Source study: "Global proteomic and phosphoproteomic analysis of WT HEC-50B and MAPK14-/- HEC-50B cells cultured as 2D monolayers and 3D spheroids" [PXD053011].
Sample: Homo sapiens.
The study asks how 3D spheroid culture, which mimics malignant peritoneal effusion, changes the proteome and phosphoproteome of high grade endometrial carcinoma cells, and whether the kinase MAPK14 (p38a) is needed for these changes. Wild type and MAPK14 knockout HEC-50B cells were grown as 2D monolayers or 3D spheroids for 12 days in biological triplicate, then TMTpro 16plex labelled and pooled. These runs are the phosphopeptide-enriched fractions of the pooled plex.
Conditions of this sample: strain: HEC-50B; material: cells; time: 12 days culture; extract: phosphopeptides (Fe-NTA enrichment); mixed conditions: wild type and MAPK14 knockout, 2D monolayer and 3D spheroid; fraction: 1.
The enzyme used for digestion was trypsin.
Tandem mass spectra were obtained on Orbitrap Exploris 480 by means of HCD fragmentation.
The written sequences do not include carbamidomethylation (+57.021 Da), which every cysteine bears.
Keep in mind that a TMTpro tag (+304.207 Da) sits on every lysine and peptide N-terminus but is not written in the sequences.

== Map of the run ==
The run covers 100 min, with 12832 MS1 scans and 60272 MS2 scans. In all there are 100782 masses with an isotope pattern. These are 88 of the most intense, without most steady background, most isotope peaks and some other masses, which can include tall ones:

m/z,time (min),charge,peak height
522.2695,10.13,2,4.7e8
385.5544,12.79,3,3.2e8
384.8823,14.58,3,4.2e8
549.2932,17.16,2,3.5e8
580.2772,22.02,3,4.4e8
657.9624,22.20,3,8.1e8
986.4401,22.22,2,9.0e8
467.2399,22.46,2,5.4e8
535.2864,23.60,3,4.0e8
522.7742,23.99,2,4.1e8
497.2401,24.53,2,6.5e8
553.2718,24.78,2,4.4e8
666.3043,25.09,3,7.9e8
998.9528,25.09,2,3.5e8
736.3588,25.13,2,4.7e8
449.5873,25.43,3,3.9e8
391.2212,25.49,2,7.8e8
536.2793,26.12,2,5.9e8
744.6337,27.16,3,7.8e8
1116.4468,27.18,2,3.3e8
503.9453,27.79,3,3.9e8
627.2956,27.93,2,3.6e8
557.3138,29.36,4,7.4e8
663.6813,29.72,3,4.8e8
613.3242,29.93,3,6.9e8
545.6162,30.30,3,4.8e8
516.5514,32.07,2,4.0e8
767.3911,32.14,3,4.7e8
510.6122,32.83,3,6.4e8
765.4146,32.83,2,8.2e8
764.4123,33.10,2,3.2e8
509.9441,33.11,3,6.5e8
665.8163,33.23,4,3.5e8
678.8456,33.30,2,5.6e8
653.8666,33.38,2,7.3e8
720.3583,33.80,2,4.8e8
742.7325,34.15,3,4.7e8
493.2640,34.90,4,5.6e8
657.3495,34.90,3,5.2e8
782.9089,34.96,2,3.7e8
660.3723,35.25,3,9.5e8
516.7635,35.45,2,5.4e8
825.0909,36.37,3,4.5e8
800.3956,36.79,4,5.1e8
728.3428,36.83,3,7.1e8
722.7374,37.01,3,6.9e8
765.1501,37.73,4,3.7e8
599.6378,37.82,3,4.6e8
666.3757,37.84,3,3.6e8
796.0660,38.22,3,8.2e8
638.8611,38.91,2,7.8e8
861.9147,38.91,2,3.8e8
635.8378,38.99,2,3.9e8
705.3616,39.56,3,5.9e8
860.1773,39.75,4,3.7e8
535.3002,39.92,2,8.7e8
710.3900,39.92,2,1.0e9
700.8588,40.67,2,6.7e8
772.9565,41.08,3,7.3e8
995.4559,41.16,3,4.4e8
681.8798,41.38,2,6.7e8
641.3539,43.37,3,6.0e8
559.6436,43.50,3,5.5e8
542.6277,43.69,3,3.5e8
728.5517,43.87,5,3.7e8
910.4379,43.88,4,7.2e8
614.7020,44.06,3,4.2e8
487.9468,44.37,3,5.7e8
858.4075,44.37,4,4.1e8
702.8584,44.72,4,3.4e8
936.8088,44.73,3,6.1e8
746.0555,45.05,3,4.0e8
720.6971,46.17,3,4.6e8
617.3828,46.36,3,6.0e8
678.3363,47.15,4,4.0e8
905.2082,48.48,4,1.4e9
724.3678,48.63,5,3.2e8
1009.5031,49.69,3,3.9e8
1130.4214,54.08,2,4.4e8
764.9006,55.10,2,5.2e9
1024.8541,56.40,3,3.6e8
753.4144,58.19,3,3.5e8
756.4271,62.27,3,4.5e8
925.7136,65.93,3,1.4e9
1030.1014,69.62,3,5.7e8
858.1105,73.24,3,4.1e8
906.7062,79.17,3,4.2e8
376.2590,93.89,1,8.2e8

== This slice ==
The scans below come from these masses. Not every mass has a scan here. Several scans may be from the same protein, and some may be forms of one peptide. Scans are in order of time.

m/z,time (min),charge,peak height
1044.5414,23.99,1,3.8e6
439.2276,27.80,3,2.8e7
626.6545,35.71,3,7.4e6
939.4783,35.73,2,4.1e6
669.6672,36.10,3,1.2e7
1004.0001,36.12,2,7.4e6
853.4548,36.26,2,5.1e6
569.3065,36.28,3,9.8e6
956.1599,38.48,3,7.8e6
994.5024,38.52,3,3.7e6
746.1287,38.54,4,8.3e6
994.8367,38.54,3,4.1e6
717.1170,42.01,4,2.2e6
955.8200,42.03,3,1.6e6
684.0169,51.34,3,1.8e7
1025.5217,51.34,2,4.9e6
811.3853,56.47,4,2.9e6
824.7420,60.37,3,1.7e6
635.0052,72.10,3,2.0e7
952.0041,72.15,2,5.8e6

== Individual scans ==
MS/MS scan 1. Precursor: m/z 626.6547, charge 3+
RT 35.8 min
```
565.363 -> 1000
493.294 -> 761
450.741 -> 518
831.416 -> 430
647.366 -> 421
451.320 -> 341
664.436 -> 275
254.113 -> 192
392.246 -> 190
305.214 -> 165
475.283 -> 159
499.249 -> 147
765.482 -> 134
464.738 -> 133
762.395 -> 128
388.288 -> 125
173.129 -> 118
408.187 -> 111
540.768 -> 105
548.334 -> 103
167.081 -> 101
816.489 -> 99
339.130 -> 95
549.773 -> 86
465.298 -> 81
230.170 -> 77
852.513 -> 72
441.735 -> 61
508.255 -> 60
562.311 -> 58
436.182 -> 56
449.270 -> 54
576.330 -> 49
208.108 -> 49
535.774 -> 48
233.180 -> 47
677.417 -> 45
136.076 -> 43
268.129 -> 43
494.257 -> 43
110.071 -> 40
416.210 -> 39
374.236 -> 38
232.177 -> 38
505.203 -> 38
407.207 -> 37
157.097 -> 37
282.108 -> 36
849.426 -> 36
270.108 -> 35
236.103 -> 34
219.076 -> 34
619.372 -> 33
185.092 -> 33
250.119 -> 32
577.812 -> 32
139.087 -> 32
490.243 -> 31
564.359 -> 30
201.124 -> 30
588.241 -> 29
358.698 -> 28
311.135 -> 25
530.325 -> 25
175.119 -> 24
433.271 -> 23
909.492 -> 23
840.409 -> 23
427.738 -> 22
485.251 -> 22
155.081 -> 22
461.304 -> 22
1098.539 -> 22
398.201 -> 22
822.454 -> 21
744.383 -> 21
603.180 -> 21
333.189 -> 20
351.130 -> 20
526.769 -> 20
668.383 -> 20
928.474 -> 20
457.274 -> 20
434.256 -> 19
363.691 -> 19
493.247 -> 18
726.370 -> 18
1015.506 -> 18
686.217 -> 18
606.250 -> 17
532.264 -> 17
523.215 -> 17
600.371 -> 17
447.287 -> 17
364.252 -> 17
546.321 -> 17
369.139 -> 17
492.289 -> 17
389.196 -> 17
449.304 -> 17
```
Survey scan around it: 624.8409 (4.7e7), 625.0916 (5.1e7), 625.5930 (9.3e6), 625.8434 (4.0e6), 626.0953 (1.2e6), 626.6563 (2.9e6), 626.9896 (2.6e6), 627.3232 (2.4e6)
Ranking:
1) STPGDS[+79.9663]PSTVNK	confident, 99%
Interpreted peaks: 565.363 = y2, 493.294 = b2, 831.416 = b6-98, 647.366 = b4, 451.320 = y1, 664.436 = y3, 392.246 = b1, 305.214 = tag ion, 475.283 = y6^2, 499.249 = int. PSTVN, 765.482 = y4, 762.395 = b5, 173.129 = int. TV-28, 548.334 = y2-17, 167.081 = int. PS-18, 465.298 = a2, 852.513 = y5, 374.236 = y4-18^2, 157.097 = int. PS-28, 270.108 = int. PGD, 619.372 = a4, 185.092 = int. PS, 201.124 = int. TV, 155.081 = int. PG, 744.383 = b5-18, 928.474 = b7-98, 1015.506 = b8-98, 364.252 = a1

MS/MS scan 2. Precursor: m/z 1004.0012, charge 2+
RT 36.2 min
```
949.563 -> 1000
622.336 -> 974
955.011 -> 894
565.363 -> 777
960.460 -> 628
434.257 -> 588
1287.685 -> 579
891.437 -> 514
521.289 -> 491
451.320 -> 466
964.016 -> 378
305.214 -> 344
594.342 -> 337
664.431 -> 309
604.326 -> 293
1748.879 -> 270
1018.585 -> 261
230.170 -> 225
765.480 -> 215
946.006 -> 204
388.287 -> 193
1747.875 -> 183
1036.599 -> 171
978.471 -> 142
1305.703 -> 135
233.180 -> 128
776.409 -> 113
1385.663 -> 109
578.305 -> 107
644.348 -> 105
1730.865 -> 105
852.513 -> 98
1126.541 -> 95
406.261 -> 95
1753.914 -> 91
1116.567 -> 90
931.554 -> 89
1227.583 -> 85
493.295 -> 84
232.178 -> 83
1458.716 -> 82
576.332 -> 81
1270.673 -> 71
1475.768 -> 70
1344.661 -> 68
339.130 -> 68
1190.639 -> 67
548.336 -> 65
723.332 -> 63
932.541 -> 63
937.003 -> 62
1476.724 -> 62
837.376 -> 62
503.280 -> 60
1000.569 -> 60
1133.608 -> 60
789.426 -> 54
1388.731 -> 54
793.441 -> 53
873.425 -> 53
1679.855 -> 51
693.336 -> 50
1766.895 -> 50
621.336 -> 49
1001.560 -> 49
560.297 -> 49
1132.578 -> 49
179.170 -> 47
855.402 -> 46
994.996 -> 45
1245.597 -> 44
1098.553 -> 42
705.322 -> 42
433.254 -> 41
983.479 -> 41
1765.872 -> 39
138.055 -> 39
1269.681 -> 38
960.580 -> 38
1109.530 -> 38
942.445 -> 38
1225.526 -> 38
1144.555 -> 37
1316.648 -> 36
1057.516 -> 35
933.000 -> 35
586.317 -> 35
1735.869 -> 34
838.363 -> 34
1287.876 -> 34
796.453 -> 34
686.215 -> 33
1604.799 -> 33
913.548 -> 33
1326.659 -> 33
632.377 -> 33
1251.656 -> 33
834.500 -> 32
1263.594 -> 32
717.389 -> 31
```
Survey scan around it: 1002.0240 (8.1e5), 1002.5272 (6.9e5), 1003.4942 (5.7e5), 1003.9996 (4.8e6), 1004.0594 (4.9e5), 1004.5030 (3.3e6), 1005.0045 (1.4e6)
Compared with scan 1, the neutral mass is about 129.05 Da heavier. The peaks in common include scan 1's y1, y2, y3, y4 and y5. Shifted by that mass: scan 1's b1 to 521.289 (b2 here), b2 to 622.336 (b3 here), b4 to 776.409 (b5 here), b5 to 891.437 (b6 here).
Ranking:
1) ESTPGDS[+79.9663]PSTVNK	confident, 98%
Interpreted peaks: 949.563 = y6, 622.336 = b3, 955.011 = prec-98^2, 565.363 = y2, 960.460 = b7-98, 434.257 = b1, 1287.685 = y10-98, 891.437 = b6, 521.289 = b2, 451.320 = y1, 305.214 = tag ion, 594.342 = a3, 664.431 = y3, 604.326 = b3-18, 1018.585 = y7-98, 765.480 = y4, 776.409 = b5, 1385.663 = y10, 644.348 = y10-98^2, 852.513 = y5, 406.261 = a1, 1116.567 = y7, 931.554 = y6-18, 493.295 = a2, 1475.768 = y12-98, 1344.661 = b11-98, 1190.639 = y9-98, 548.336 = y2-17, 932.541 = y6-17, 503.280 = b2-18, 1133.608 = y8-98, 1388.731 = y11-98, 873.425 = b6-18, 693.336 = y10^2, 994.996 = prec-18^2, 1245.597 = b10-98, 1098.553 = y7-18, 1057.516 = b8-98, 834.500 = y5-18

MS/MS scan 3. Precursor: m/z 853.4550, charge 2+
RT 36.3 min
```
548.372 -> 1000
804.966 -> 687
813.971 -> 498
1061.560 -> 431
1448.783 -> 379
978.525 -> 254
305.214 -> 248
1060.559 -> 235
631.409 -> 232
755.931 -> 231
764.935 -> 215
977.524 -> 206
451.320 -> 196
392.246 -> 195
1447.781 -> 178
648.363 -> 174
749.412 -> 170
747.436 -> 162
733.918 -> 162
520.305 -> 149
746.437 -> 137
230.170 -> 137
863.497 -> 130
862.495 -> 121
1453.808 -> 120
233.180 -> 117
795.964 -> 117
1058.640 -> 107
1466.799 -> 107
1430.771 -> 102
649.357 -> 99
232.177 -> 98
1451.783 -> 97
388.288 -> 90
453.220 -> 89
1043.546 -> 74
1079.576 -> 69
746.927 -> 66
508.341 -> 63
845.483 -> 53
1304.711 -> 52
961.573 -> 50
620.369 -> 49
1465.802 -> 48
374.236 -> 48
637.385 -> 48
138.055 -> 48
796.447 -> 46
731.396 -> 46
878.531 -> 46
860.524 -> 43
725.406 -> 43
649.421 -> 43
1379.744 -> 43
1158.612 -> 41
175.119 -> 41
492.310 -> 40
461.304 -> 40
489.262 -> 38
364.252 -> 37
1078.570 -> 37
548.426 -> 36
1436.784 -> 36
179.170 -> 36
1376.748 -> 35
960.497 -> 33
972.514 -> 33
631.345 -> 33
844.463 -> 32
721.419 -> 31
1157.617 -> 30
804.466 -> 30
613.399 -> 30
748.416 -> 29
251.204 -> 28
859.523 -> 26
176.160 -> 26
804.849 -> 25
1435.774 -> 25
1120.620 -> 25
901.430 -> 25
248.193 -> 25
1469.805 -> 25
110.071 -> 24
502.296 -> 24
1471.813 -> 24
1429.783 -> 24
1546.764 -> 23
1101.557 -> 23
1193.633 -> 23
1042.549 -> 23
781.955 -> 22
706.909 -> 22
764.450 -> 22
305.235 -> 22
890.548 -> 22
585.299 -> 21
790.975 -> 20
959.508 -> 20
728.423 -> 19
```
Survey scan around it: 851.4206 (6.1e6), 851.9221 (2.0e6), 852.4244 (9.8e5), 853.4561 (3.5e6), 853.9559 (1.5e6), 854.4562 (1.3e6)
Ranking:
1) SQQTLDT[+79.9663]PK	confident, 99%
Interpreted peaks: 548.372 = y2, 978.525 = b6+i, 305.214 = tag ion, 1060.559 = b7-98, 631.409 = y3-98, 977.524 = b6, 451.320 = y1, 392.246 = b1, 648.363 = b3, 749.412 = b4, 520.305 = b2, 746.437 = y4-98, 863.497 = b5+i, 862.495 = b5, 620.369 = a3, 731.396 = b4-18, 1158.612 = b8-98+i, 492.310 = a2, 364.252 = a1, 960.497 = b6-17, 721.419 = a4, 1157.617 = b8-98, 804.466 = prec-98^2, 859.523 = y5-98, 502.296 = b2-18, 959.508 = b6-18

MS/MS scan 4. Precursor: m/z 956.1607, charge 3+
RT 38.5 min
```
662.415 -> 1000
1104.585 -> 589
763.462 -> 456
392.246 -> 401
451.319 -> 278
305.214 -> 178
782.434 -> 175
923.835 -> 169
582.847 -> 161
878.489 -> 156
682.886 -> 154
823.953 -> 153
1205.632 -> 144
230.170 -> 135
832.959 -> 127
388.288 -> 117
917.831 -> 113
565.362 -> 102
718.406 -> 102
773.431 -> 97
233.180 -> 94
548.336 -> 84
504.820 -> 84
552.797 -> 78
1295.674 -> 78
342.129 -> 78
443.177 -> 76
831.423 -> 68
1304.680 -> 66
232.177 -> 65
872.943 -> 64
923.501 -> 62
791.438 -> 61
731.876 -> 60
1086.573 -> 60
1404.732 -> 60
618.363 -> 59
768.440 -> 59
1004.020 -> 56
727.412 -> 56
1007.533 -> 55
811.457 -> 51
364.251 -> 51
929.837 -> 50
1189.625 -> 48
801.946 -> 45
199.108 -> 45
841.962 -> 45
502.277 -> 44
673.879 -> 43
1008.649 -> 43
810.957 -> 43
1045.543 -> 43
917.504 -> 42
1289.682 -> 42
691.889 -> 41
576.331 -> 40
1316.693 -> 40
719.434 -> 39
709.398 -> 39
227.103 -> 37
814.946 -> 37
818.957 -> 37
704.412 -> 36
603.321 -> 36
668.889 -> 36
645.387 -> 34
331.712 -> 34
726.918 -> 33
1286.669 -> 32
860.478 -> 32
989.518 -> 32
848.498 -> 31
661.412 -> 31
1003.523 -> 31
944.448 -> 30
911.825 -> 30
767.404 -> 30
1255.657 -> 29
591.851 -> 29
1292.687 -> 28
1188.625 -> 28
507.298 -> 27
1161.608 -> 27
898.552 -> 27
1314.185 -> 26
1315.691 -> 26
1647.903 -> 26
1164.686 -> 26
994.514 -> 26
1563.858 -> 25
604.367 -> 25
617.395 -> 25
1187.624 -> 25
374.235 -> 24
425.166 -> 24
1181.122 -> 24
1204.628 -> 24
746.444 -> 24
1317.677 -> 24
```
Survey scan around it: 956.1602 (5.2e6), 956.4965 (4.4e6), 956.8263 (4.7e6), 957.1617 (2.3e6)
Ranking:
1) SPSKSS[+79.9663]AEAQTPEDTPNK	leaning, 80%
2) SPSKS[+79.9663]SAEAQTPEDTPNK	doubtful, 15%
Interpreted peaks (top candidate): 662.415 = y3, 1104.585 = y7, 763.462 = y4, 392.246 = b1, 451.319 = y1, 305.214 = tag ion, 782.434 = b10-98^2, 923.835 = prec-98^3+i, 582.847 = b6-98^2, 878.489 = y5, 682.886 = b8-98^2, 1205.632 = y8, 832.959 = b11-98^2, 565.362 = y2, 718.406 = b9-98^2, 548.336 = b5^2, 504.820 = b4^2, 552.797 = y7^2, 342.129 = int. PED, 443.177 = int. TPED, 831.423 = b10^2, 872.943 = b11-18^2, 923.501 = prec-98^3, 731.876 = b8^2, 1086.573 = y7-18, 1404.732 = y10, 618.363 = b7-98^2, 1004.020 = b14-98^2+i, 1007.533 = y6, 364.251 = a1, 199.108 = int. TP, 576.331 = b3, 1316.693 = b7-18+i, 227.103 = int. PE, 603.321 = y8^2, 645.387 = y3-17, 331.712 = y3^2, 860.478 = y5-18, 989.518 = y6-18, 1003.523 = b14-98^2, 1188.625 = y8-18+i, 1315.691 = b7-18, 1164.686 = b6-98, 1563.858 = b10-98, 617.395 = int. PSK, 1187.624 = y8-18

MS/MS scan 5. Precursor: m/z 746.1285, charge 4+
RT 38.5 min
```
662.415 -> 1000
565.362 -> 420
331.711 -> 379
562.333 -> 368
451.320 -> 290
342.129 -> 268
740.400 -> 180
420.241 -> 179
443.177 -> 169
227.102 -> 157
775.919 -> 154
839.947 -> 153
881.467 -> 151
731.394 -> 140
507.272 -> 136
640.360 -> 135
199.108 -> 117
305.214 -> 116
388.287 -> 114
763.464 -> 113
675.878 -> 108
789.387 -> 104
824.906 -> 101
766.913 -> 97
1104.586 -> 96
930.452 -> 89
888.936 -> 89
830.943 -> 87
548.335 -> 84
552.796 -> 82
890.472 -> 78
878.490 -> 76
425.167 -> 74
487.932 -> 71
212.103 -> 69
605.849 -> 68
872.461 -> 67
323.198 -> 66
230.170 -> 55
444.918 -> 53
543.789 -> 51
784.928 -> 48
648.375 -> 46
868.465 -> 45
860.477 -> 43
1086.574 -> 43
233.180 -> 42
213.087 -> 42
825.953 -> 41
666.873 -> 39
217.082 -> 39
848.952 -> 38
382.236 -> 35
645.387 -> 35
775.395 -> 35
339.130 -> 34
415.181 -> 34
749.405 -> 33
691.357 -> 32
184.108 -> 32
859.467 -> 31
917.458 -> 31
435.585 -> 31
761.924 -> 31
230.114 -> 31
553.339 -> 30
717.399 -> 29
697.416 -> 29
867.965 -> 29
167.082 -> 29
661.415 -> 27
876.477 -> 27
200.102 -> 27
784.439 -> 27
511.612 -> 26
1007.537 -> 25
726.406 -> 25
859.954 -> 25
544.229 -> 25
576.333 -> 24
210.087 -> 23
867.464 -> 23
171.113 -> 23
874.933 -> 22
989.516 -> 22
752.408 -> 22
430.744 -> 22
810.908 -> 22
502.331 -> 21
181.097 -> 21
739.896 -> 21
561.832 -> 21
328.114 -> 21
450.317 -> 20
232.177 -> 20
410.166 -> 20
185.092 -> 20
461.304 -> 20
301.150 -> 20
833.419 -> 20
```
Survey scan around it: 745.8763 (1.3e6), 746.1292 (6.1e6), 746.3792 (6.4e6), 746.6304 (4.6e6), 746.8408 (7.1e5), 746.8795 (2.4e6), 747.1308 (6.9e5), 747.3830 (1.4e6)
Ranking:
1) DSPSKSS[+79.9663]AEAQTPEDTPNK	fairly confident, 90%
2) DSPSKS[+79.9663]SAEAQTPEDTPNK	doubtful, 5%
Interpreted peaks (top candidate): 662.415 = y3, 565.362 = y2, 331.711 = y3^2, 562.333 = b5^2, 451.320 = y1, 342.129 = int. PED, 740.400 = b9-98^2, 420.241 = b1, 443.177 = int. TPED, 227.102 = int. PE, 775.919 = b10-98^2, 839.947 = b11-98^2, 507.272 = b2, 640.360 = b7-98^2, 199.108 = int. TP, 305.214 = tag ion, 763.464 = y4, 675.878 = b8-98^2, 789.387 = b9^2, 824.906 = b10^2, 1104.586 = y7, 930.452 = b12-18^2, 888.936 = b11^2, 548.335 = y2-17, 552.796 = y7^2, 890.472 = b12-98^2, 878.490 = y5, 212.103 = int. PN, 605.849 = b6^2, 323.198 = y3-17^2, 543.789 = y7-18^2, 860.477 = y5-18, 1086.574 = y7-18, 217.082 = int. DT, 382.236 = y4^2, 645.387 = y3-17, 691.357 = b4, 184.108 = int. PN-28, 230.114 = int. QT, 167.082 = int. SP-18, 200.102 = int. AQ, 1007.537 = y6, 576.333 = a3, 171.113 = int. TP-28, 989.516 = y6-18, 430.744 = y5-18^2, 181.097 = int. TP-18, 185.092 = int. SP, 301.150 = int. AQT

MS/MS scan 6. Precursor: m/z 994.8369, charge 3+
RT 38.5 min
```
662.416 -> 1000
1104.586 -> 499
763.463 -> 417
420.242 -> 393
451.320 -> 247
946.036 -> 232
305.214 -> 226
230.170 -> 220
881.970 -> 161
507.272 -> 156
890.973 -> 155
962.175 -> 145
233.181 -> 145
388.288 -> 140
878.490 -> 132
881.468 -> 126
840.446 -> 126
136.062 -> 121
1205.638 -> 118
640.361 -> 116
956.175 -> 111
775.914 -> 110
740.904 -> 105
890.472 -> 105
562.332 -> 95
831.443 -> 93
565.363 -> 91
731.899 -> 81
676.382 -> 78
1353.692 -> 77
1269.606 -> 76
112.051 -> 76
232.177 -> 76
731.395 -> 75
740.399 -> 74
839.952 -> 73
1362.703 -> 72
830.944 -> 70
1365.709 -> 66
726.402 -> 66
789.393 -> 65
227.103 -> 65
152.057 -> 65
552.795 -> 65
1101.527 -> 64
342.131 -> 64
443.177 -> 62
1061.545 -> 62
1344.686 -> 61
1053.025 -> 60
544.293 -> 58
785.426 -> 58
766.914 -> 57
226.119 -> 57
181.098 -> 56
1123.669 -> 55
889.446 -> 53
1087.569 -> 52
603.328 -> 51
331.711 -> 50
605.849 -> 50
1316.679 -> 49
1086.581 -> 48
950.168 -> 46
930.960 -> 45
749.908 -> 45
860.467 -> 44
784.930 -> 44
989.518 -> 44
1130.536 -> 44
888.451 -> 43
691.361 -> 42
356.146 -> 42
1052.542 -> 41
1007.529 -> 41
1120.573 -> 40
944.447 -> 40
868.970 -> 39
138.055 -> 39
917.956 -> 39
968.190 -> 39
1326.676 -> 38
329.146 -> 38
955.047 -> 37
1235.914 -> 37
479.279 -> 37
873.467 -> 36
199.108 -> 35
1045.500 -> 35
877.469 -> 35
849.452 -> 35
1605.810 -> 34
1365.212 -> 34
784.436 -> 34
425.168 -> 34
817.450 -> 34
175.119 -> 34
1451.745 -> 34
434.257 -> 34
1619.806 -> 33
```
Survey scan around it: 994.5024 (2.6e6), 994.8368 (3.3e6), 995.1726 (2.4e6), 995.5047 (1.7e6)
Ranking:
1) DSPSKSS[+79.9663]AEAQTPEDTPNK picked at isotope +1	fairly confident, 90%
2) DSPSKS[+79.9663]SAEAQTPEDTPNK picked at isotope +1	doubtful, 5%
Interpreted peaks (top candidate): 662.416 = y3, 1104.586 = y7, 763.463 = y4, 420.242 = b1, 451.320 = y1, 305.214 = tag ion, 507.272 = b2, 890.973 = b12-98^2+i, 878.490 = y5, 840.446 = b11-98^2+i, 1205.638 = y8, 640.361 = b7-98^2, 775.914 = b10-98^2, 740.904 = b9-98^2+i, 890.472 = b12-98^2, 562.332 = b5^2, 565.363 = y2, 740.399 = b9-98^2, 839.952 = b11-98^2, 789.393 = b9^2, 227.103 = int. PE, 552.795 = y7^2, 342.131 = int. PED, 443.177 = int. TPED, 544.293 = y7-17^2, 181.098 = int. TP-18, 1123.669 = b5, 1087.569 = y7-17, 603.328 = y8^2, 331.711 = y3^2, 605.849 = b6^2, 1316.679 = y9-17, 1086.581 = y7-18, 930.960 = b12-17^2, 860.467 = y5-18, 989.518 = y6-18, 691.361 = b4, 1007.529 = y6, 329.146 = int. EAQ, 479.279 = a2, 199.108 = int. TP

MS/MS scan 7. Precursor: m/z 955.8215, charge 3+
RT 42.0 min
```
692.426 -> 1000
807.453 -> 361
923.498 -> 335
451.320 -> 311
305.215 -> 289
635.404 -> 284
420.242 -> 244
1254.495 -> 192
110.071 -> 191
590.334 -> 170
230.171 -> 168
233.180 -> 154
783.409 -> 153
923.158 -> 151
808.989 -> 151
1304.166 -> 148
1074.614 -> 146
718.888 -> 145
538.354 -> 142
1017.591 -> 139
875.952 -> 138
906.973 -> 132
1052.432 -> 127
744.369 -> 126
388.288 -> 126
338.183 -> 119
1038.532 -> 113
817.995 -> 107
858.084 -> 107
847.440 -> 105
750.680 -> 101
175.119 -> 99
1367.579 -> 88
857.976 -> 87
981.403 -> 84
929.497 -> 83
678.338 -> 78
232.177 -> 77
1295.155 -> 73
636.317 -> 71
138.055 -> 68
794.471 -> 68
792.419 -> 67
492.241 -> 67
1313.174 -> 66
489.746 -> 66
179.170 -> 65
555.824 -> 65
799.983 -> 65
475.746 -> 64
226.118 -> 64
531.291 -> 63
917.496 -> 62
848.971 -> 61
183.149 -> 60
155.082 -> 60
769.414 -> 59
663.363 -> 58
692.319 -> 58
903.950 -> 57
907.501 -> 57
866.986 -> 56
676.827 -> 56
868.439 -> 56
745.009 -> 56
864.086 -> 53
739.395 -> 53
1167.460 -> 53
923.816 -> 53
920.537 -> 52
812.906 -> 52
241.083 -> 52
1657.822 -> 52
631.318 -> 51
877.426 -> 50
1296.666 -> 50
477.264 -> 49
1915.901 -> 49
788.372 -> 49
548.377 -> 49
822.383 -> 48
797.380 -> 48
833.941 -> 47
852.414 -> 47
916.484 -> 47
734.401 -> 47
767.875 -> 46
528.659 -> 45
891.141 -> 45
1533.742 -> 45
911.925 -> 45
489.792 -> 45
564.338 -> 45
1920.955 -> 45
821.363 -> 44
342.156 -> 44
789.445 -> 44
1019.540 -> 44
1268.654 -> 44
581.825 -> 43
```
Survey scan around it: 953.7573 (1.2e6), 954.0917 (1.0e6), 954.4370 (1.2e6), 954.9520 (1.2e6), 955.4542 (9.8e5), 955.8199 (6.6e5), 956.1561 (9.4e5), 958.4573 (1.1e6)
Ranking:
1) DGSNKS[+79.9663]GAEEQGPIDGPSK	confident, 99%
Interpreted peaks: 692.426 = y4, 807.453 = y5, 923.498 = prec-98^3+i, 451.320 = y1, 305.215 = tag ion, 635.404 = y3, 420.242 = b1, 590.334 = b6-98^2, 783.409 = b10-98^2, 923.158 = prec-98^3, 1074.614 = y8, 718.888 = b9-98^2, 538.354 = y2, 1017.591 = y7, 875.952 = b12-98^2, 1038.532 = b15-98^2, 847.440 = b11-98^2, 678.338 = b4, 555.824 = b5^2, 920.537 = y6, 477.264 = b2, 767.875 = b9^2, 789.445 = y5-18

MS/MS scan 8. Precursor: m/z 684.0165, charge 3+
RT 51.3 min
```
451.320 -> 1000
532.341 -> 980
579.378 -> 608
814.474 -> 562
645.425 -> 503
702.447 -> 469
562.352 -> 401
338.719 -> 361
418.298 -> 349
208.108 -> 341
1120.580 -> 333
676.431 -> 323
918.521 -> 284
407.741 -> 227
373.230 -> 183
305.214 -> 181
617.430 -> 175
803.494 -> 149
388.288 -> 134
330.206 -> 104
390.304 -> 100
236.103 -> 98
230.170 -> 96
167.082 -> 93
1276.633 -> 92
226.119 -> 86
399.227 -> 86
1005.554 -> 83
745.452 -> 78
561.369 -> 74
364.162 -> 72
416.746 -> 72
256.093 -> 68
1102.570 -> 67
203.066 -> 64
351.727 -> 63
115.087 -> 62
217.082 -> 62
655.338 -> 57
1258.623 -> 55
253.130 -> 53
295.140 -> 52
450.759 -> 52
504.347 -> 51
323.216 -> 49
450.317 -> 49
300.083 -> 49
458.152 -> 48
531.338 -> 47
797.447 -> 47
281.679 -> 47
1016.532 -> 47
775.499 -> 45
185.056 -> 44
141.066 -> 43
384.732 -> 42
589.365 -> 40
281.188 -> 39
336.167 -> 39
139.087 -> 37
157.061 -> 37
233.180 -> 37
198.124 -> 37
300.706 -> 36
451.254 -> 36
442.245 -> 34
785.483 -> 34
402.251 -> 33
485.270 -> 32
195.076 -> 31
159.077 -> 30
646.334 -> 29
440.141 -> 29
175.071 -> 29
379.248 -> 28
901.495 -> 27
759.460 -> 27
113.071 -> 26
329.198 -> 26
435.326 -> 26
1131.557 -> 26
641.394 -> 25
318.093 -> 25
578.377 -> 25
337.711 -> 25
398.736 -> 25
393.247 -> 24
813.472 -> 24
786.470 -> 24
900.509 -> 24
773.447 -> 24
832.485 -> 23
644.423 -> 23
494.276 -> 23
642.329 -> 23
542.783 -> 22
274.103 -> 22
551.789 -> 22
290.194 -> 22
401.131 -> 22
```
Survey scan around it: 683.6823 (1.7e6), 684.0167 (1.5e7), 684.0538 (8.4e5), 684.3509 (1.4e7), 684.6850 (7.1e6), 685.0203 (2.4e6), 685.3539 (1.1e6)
Ranking:
1) LNLGTDSDSS[+79.9663]PQK	confident, 98%
Interpreted peaks: 451.320 = y1, 532.341 = b2, 579.378 = y2, 645.425 = b3, 702.447 = b4, 562.352 = y2-17, 338.719 = y3^2, 418.298 = b1, 1120.580 = b8, 676.431 = y3, 918.521 = b6, 373.230 = y4-98^2, 305.214 = tag ion, 617.430 = a3, 803.494 = b5, 330.206 = y3-17^2, 390.304 = a1, 1276.633 = b10-98, 226.119 = int. PQ, 1005.554 = b7, 745.452 = y4-98, 561.369 = y2-18, 416.746 = y5-98^2, 256.093 = int. GTD-18, 1102.570 = b8-18, 203.066 = int. DS, 217.082 = int. TD, 504.347 = a2, 300.083 = int. DSD-18, 281.679 = y2-17^2, 775.499 = a5, 185.056 = int. DS-18, 141.066 = int. GT-18, 198.124 = int. PQ-28, 785.483 = b5-18, 159.077 = int. GT, 175.071 = int. DS-28, 901.495 = b6-17, 318.093 = int. DSD, 786.470 = b5-17, 900.509 = b6-18, 832.485 = y5-98, 274.103 = int. GTD, 290.194 = y2^2

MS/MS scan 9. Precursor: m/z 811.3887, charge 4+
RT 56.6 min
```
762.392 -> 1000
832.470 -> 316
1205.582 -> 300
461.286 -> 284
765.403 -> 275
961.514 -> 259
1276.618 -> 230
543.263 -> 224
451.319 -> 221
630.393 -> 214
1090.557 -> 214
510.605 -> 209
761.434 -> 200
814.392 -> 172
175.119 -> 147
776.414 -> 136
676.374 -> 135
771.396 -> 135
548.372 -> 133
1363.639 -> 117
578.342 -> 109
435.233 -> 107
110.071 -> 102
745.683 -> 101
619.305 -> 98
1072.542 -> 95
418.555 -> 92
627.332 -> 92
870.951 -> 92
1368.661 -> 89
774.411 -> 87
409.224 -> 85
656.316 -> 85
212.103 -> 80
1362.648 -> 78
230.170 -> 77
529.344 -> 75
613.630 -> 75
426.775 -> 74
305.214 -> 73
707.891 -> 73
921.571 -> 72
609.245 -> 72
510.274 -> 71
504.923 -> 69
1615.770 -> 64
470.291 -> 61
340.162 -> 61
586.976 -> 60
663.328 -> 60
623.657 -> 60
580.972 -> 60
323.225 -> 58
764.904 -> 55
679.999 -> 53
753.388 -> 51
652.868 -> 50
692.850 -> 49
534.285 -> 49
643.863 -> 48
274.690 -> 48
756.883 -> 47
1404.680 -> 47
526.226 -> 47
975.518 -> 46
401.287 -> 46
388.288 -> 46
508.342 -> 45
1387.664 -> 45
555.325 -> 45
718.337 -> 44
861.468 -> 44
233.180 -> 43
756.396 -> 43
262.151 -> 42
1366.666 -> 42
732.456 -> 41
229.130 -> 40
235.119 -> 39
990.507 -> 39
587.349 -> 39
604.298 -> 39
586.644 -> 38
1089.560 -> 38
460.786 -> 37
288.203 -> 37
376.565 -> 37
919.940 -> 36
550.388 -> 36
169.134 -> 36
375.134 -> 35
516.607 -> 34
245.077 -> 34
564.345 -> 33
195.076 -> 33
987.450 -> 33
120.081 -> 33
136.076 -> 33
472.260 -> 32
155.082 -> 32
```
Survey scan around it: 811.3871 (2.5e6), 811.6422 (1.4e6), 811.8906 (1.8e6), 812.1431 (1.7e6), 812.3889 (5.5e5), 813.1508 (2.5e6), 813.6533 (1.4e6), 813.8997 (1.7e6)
Ranking:
1) KDS[+79.9663]PHMQDPNQADEEAMTQIIR	confident, 99%
Interpreted peaks: 832.470 = y7, 1205.582 = y10, 461.286 = b3-98^2, 765.403 = b8-98^2, 961.514 = y8, 1276.618 = y11, 543.263 = b8^3, 630.393 = y5, 1090.557 = y9, 761.434 = y6, 814.392 = b8^2, 175.119 = y1, 578.342 = b5-98^2, 110.071 = imm. H, 1072.542 = y9-18, 418.555 = b5^3, 627.332 = b5^2, 870.951 = b10-98^2, 656.316 = b11^3, 212.103 = int. PN, 529.344 = y4, 613.630 = b10^3, 426.775 = b2^2, 305.214 = tag ion, 707.891 = b7-98^2, 921.571 = b3-98, 609.245 = int. PHMQD, 510.274 = b3^2, 504.923 = b7^3, 1615.770 = y14, 340.162 = int. PNQ, 679.999 = b12^3, 692.850 = b6^2, 643.863 = b6-98^2, 756.883 = b7^2, 1404.680 = y12, 526.226 = int. PNQAD, 401.287 = y3, 1387.664 = y12-17, 718.337 = b13^3, 235.119 = int. PH, 288.203 = y2, 919.940 = b10^2, 375.134 = int. MQD, 245.077 = int. DE, 472.260 = y8-18^2

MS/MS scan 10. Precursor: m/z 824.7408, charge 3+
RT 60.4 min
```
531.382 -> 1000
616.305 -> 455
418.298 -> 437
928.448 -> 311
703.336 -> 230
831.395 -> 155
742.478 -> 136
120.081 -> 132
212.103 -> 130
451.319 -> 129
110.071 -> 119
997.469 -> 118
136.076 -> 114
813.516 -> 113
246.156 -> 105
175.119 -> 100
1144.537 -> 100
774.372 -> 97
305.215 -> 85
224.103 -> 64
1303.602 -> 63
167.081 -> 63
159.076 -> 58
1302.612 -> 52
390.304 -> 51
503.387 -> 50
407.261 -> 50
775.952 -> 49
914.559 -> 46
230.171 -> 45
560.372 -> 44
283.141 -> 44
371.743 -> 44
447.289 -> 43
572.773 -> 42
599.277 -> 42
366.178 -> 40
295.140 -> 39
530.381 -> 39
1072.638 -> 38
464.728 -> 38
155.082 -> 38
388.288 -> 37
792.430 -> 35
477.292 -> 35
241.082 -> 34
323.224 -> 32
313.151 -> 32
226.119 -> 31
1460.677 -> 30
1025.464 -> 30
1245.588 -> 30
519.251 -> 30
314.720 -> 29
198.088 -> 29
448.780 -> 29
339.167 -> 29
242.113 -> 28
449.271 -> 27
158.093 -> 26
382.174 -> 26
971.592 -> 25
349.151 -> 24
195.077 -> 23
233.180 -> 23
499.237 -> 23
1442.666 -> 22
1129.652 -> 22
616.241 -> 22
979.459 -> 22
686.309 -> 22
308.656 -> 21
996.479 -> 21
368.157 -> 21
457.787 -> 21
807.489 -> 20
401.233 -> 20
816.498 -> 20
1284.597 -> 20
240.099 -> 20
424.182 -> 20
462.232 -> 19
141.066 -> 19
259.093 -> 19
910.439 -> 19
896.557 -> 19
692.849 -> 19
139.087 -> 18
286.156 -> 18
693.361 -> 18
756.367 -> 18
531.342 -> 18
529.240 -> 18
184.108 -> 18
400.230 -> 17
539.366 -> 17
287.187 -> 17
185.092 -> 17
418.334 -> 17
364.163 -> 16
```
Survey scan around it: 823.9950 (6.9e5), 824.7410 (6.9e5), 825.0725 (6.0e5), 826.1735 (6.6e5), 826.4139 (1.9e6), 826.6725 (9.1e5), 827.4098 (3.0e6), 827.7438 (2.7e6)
Ranking:
1) LIPNATGTGTFS[+79.9663]PGASPGSEAR	confident, 99%
Interpreted peaks: 531.382 = b2, 616.305 = y6, 418.298 = b1, 928.448 = y10, 703.336 = y7, 831.395 = y9, 742.478 = b4, 120.081 = imm. F, 212.103 = int. PN, 997.469 = y11-98, 813.516 = b5, 246.156 = y2, 175.119 = y1, 1144.537 = y12-98, 774.372 = y8, 305.215 = tag ion, 224.103 = int. SPG-18, 167.081 = int. SP-18, 159.076 = int. TG, 1302.612 = y14-98, 390.304 = a1, 503.387 = a2, 914.559 = b6, 283.141 = int. PNA, 572.773 = y12-98^2, 599.277 = y6-17, 1072.638 = b8, 464.728 = y10^2, 155.082 = int. PG, 313.151 = int. PGAS, 226.119 = int. PGA, 1460.677 = y16-98, 1245.588 = y13-98, 519.251 = y5, 242.113 = int. SPG, 158.093 = y1-17, 971.592 = b7, 499.237 = y11-98^2, 1129.652 = b9, 686.309 = y7-17, 308.656 = y6^2, 462.232 = y4, 141.066 = int. TG-18, 910.439 = y10-18, 896.557 = b6-18, 756.367 = y8-18, 184.108 = int. PN-28, 185.092 = int. SP

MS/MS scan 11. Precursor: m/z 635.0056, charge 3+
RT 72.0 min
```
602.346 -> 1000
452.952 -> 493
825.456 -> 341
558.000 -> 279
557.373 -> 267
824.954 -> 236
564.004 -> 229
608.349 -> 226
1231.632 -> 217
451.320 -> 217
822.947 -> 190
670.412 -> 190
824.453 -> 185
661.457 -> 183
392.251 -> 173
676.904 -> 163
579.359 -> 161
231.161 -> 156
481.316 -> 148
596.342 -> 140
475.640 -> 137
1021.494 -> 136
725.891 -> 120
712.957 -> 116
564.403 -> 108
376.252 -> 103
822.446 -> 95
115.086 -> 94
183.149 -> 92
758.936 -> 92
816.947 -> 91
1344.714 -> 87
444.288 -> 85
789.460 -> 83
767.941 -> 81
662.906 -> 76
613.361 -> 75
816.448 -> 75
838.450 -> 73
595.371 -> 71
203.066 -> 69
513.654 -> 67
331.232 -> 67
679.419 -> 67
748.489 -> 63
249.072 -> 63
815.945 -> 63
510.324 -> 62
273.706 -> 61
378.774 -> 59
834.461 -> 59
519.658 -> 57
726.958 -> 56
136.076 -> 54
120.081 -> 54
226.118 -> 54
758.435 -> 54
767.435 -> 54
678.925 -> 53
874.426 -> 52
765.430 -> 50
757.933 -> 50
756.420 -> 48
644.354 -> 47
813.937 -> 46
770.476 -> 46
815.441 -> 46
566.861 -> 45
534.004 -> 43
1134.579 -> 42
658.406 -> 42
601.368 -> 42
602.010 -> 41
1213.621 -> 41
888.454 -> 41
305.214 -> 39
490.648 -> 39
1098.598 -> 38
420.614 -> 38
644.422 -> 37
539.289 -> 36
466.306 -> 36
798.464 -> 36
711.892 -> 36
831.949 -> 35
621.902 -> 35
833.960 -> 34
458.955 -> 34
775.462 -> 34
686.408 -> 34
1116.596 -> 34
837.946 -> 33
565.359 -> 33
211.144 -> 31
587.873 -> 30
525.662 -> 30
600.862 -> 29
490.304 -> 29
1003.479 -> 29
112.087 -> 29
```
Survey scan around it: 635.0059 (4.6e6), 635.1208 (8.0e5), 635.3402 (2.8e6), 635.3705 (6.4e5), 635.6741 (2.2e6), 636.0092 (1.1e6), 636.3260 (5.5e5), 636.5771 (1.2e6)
Ranking:
1) RLPIFSRLS[+79.9663]ISDD	fairly confident, 85%
2) RLPIFSRLSIS[+79.9663]DD	doubtful, 10%
Interpreted peaks (top candidate): 602.346 = prec-98^3, 557.373 = b2-17, 1231.632 = y11-98, 579.359 = b7-17^2, 231.161 = b1^2, 1021.494 = y9-98, 1344.714 = y12-98, 249.072 = y2, 120.081 = imm. F, 678.925 = b9-98^2, 874.426 = y8-98, 1134.579 = y10-98, 305.214 = tag ion, 466.306 = b5^2, 587.873 = b7^2, 112.087 = imm. R-17

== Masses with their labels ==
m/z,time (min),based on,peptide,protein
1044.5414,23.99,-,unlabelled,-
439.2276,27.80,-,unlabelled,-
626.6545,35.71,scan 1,STPGDS[+79.9663]PSTVNK,UBAP2
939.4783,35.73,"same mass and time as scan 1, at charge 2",STPGDS[+79.9663]PSTVNK,UBAP2
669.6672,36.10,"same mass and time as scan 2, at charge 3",ESTPGDS[+79.9663]PSTVNK,UBAP2
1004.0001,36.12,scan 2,ESTPGDS[+79.9663]PSTVNK,UBAP2
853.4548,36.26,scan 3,SQQTLDT[+79.9663]PK,UBAP2
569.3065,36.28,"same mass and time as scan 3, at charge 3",SQQTLDT[+79.9663]PK,UBAP2
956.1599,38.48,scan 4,SPSKSS[+79.9663]AEAQTPEDTPNK (site uncertain),TGOLN2
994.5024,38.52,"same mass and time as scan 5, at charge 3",DSPSKSS[+79.9663]AEAQTPEDTPNK (site uncertain),TGOLN2
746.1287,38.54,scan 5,DSPSKSS[+79.9663]AEAQTPEDTPNK (site uncertain),TGOLN2
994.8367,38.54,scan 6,DSPSKSS[+79.9663]AEAQTPEDTPNK picked at isotope +1 (site uncertain),TGOLN2
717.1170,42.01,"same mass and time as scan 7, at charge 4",DGSNKS[+79.9663]GAEEQGPIDGPSK,TGOLN2
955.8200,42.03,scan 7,DGSNKS[+79.9663]GAEEQGPIDGPSK,TGOLN2
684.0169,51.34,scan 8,LNLGTDSDSS[+79.9663]PQK,PKN1
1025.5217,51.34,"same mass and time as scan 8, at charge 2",LNLGTDSDSS[+79.9663]PQK,PKN1
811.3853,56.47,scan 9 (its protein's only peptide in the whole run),KDS[+79.9663]PHMQDPNQADEEAMTQIIR,NFYA (rests on one peptide)
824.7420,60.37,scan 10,LIPNATGTGTFS[+79.9663]PGASPGSEAR,PKN1
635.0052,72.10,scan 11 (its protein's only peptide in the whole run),RLPIFSRLS[+79.9663]ISDD (site uncertain),ZFP36L2 (or a close relative) (rests on one peptide)
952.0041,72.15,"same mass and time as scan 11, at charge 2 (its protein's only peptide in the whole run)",RLPIFSRLS[+79.9663]ISDD (site uncertain),ZFP36L2 (or a close relative) (rests on one peptide)

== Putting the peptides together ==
- Scans 1, 2 and 3: 3 peptides of Ubiquitin-associated protein 2 (UBAP2, Q5T6F2). These scans cover residues 467-479 and 651-659 of its 1119 residues.
- Scans 4, 5, 6 and 7: 3 peptides of Trans-Golgi network integral membrane protein 2 (TGOLN2, O43493). These scans cover residues 65-83 and 219-237 of its 437 residues.
- Scans 8 and 10: 2 peptides of Serine/threonine-protein kinase N1 (PKN1, Q16512). These scans cover residues 522-543 and 553-565 of its 942 residues.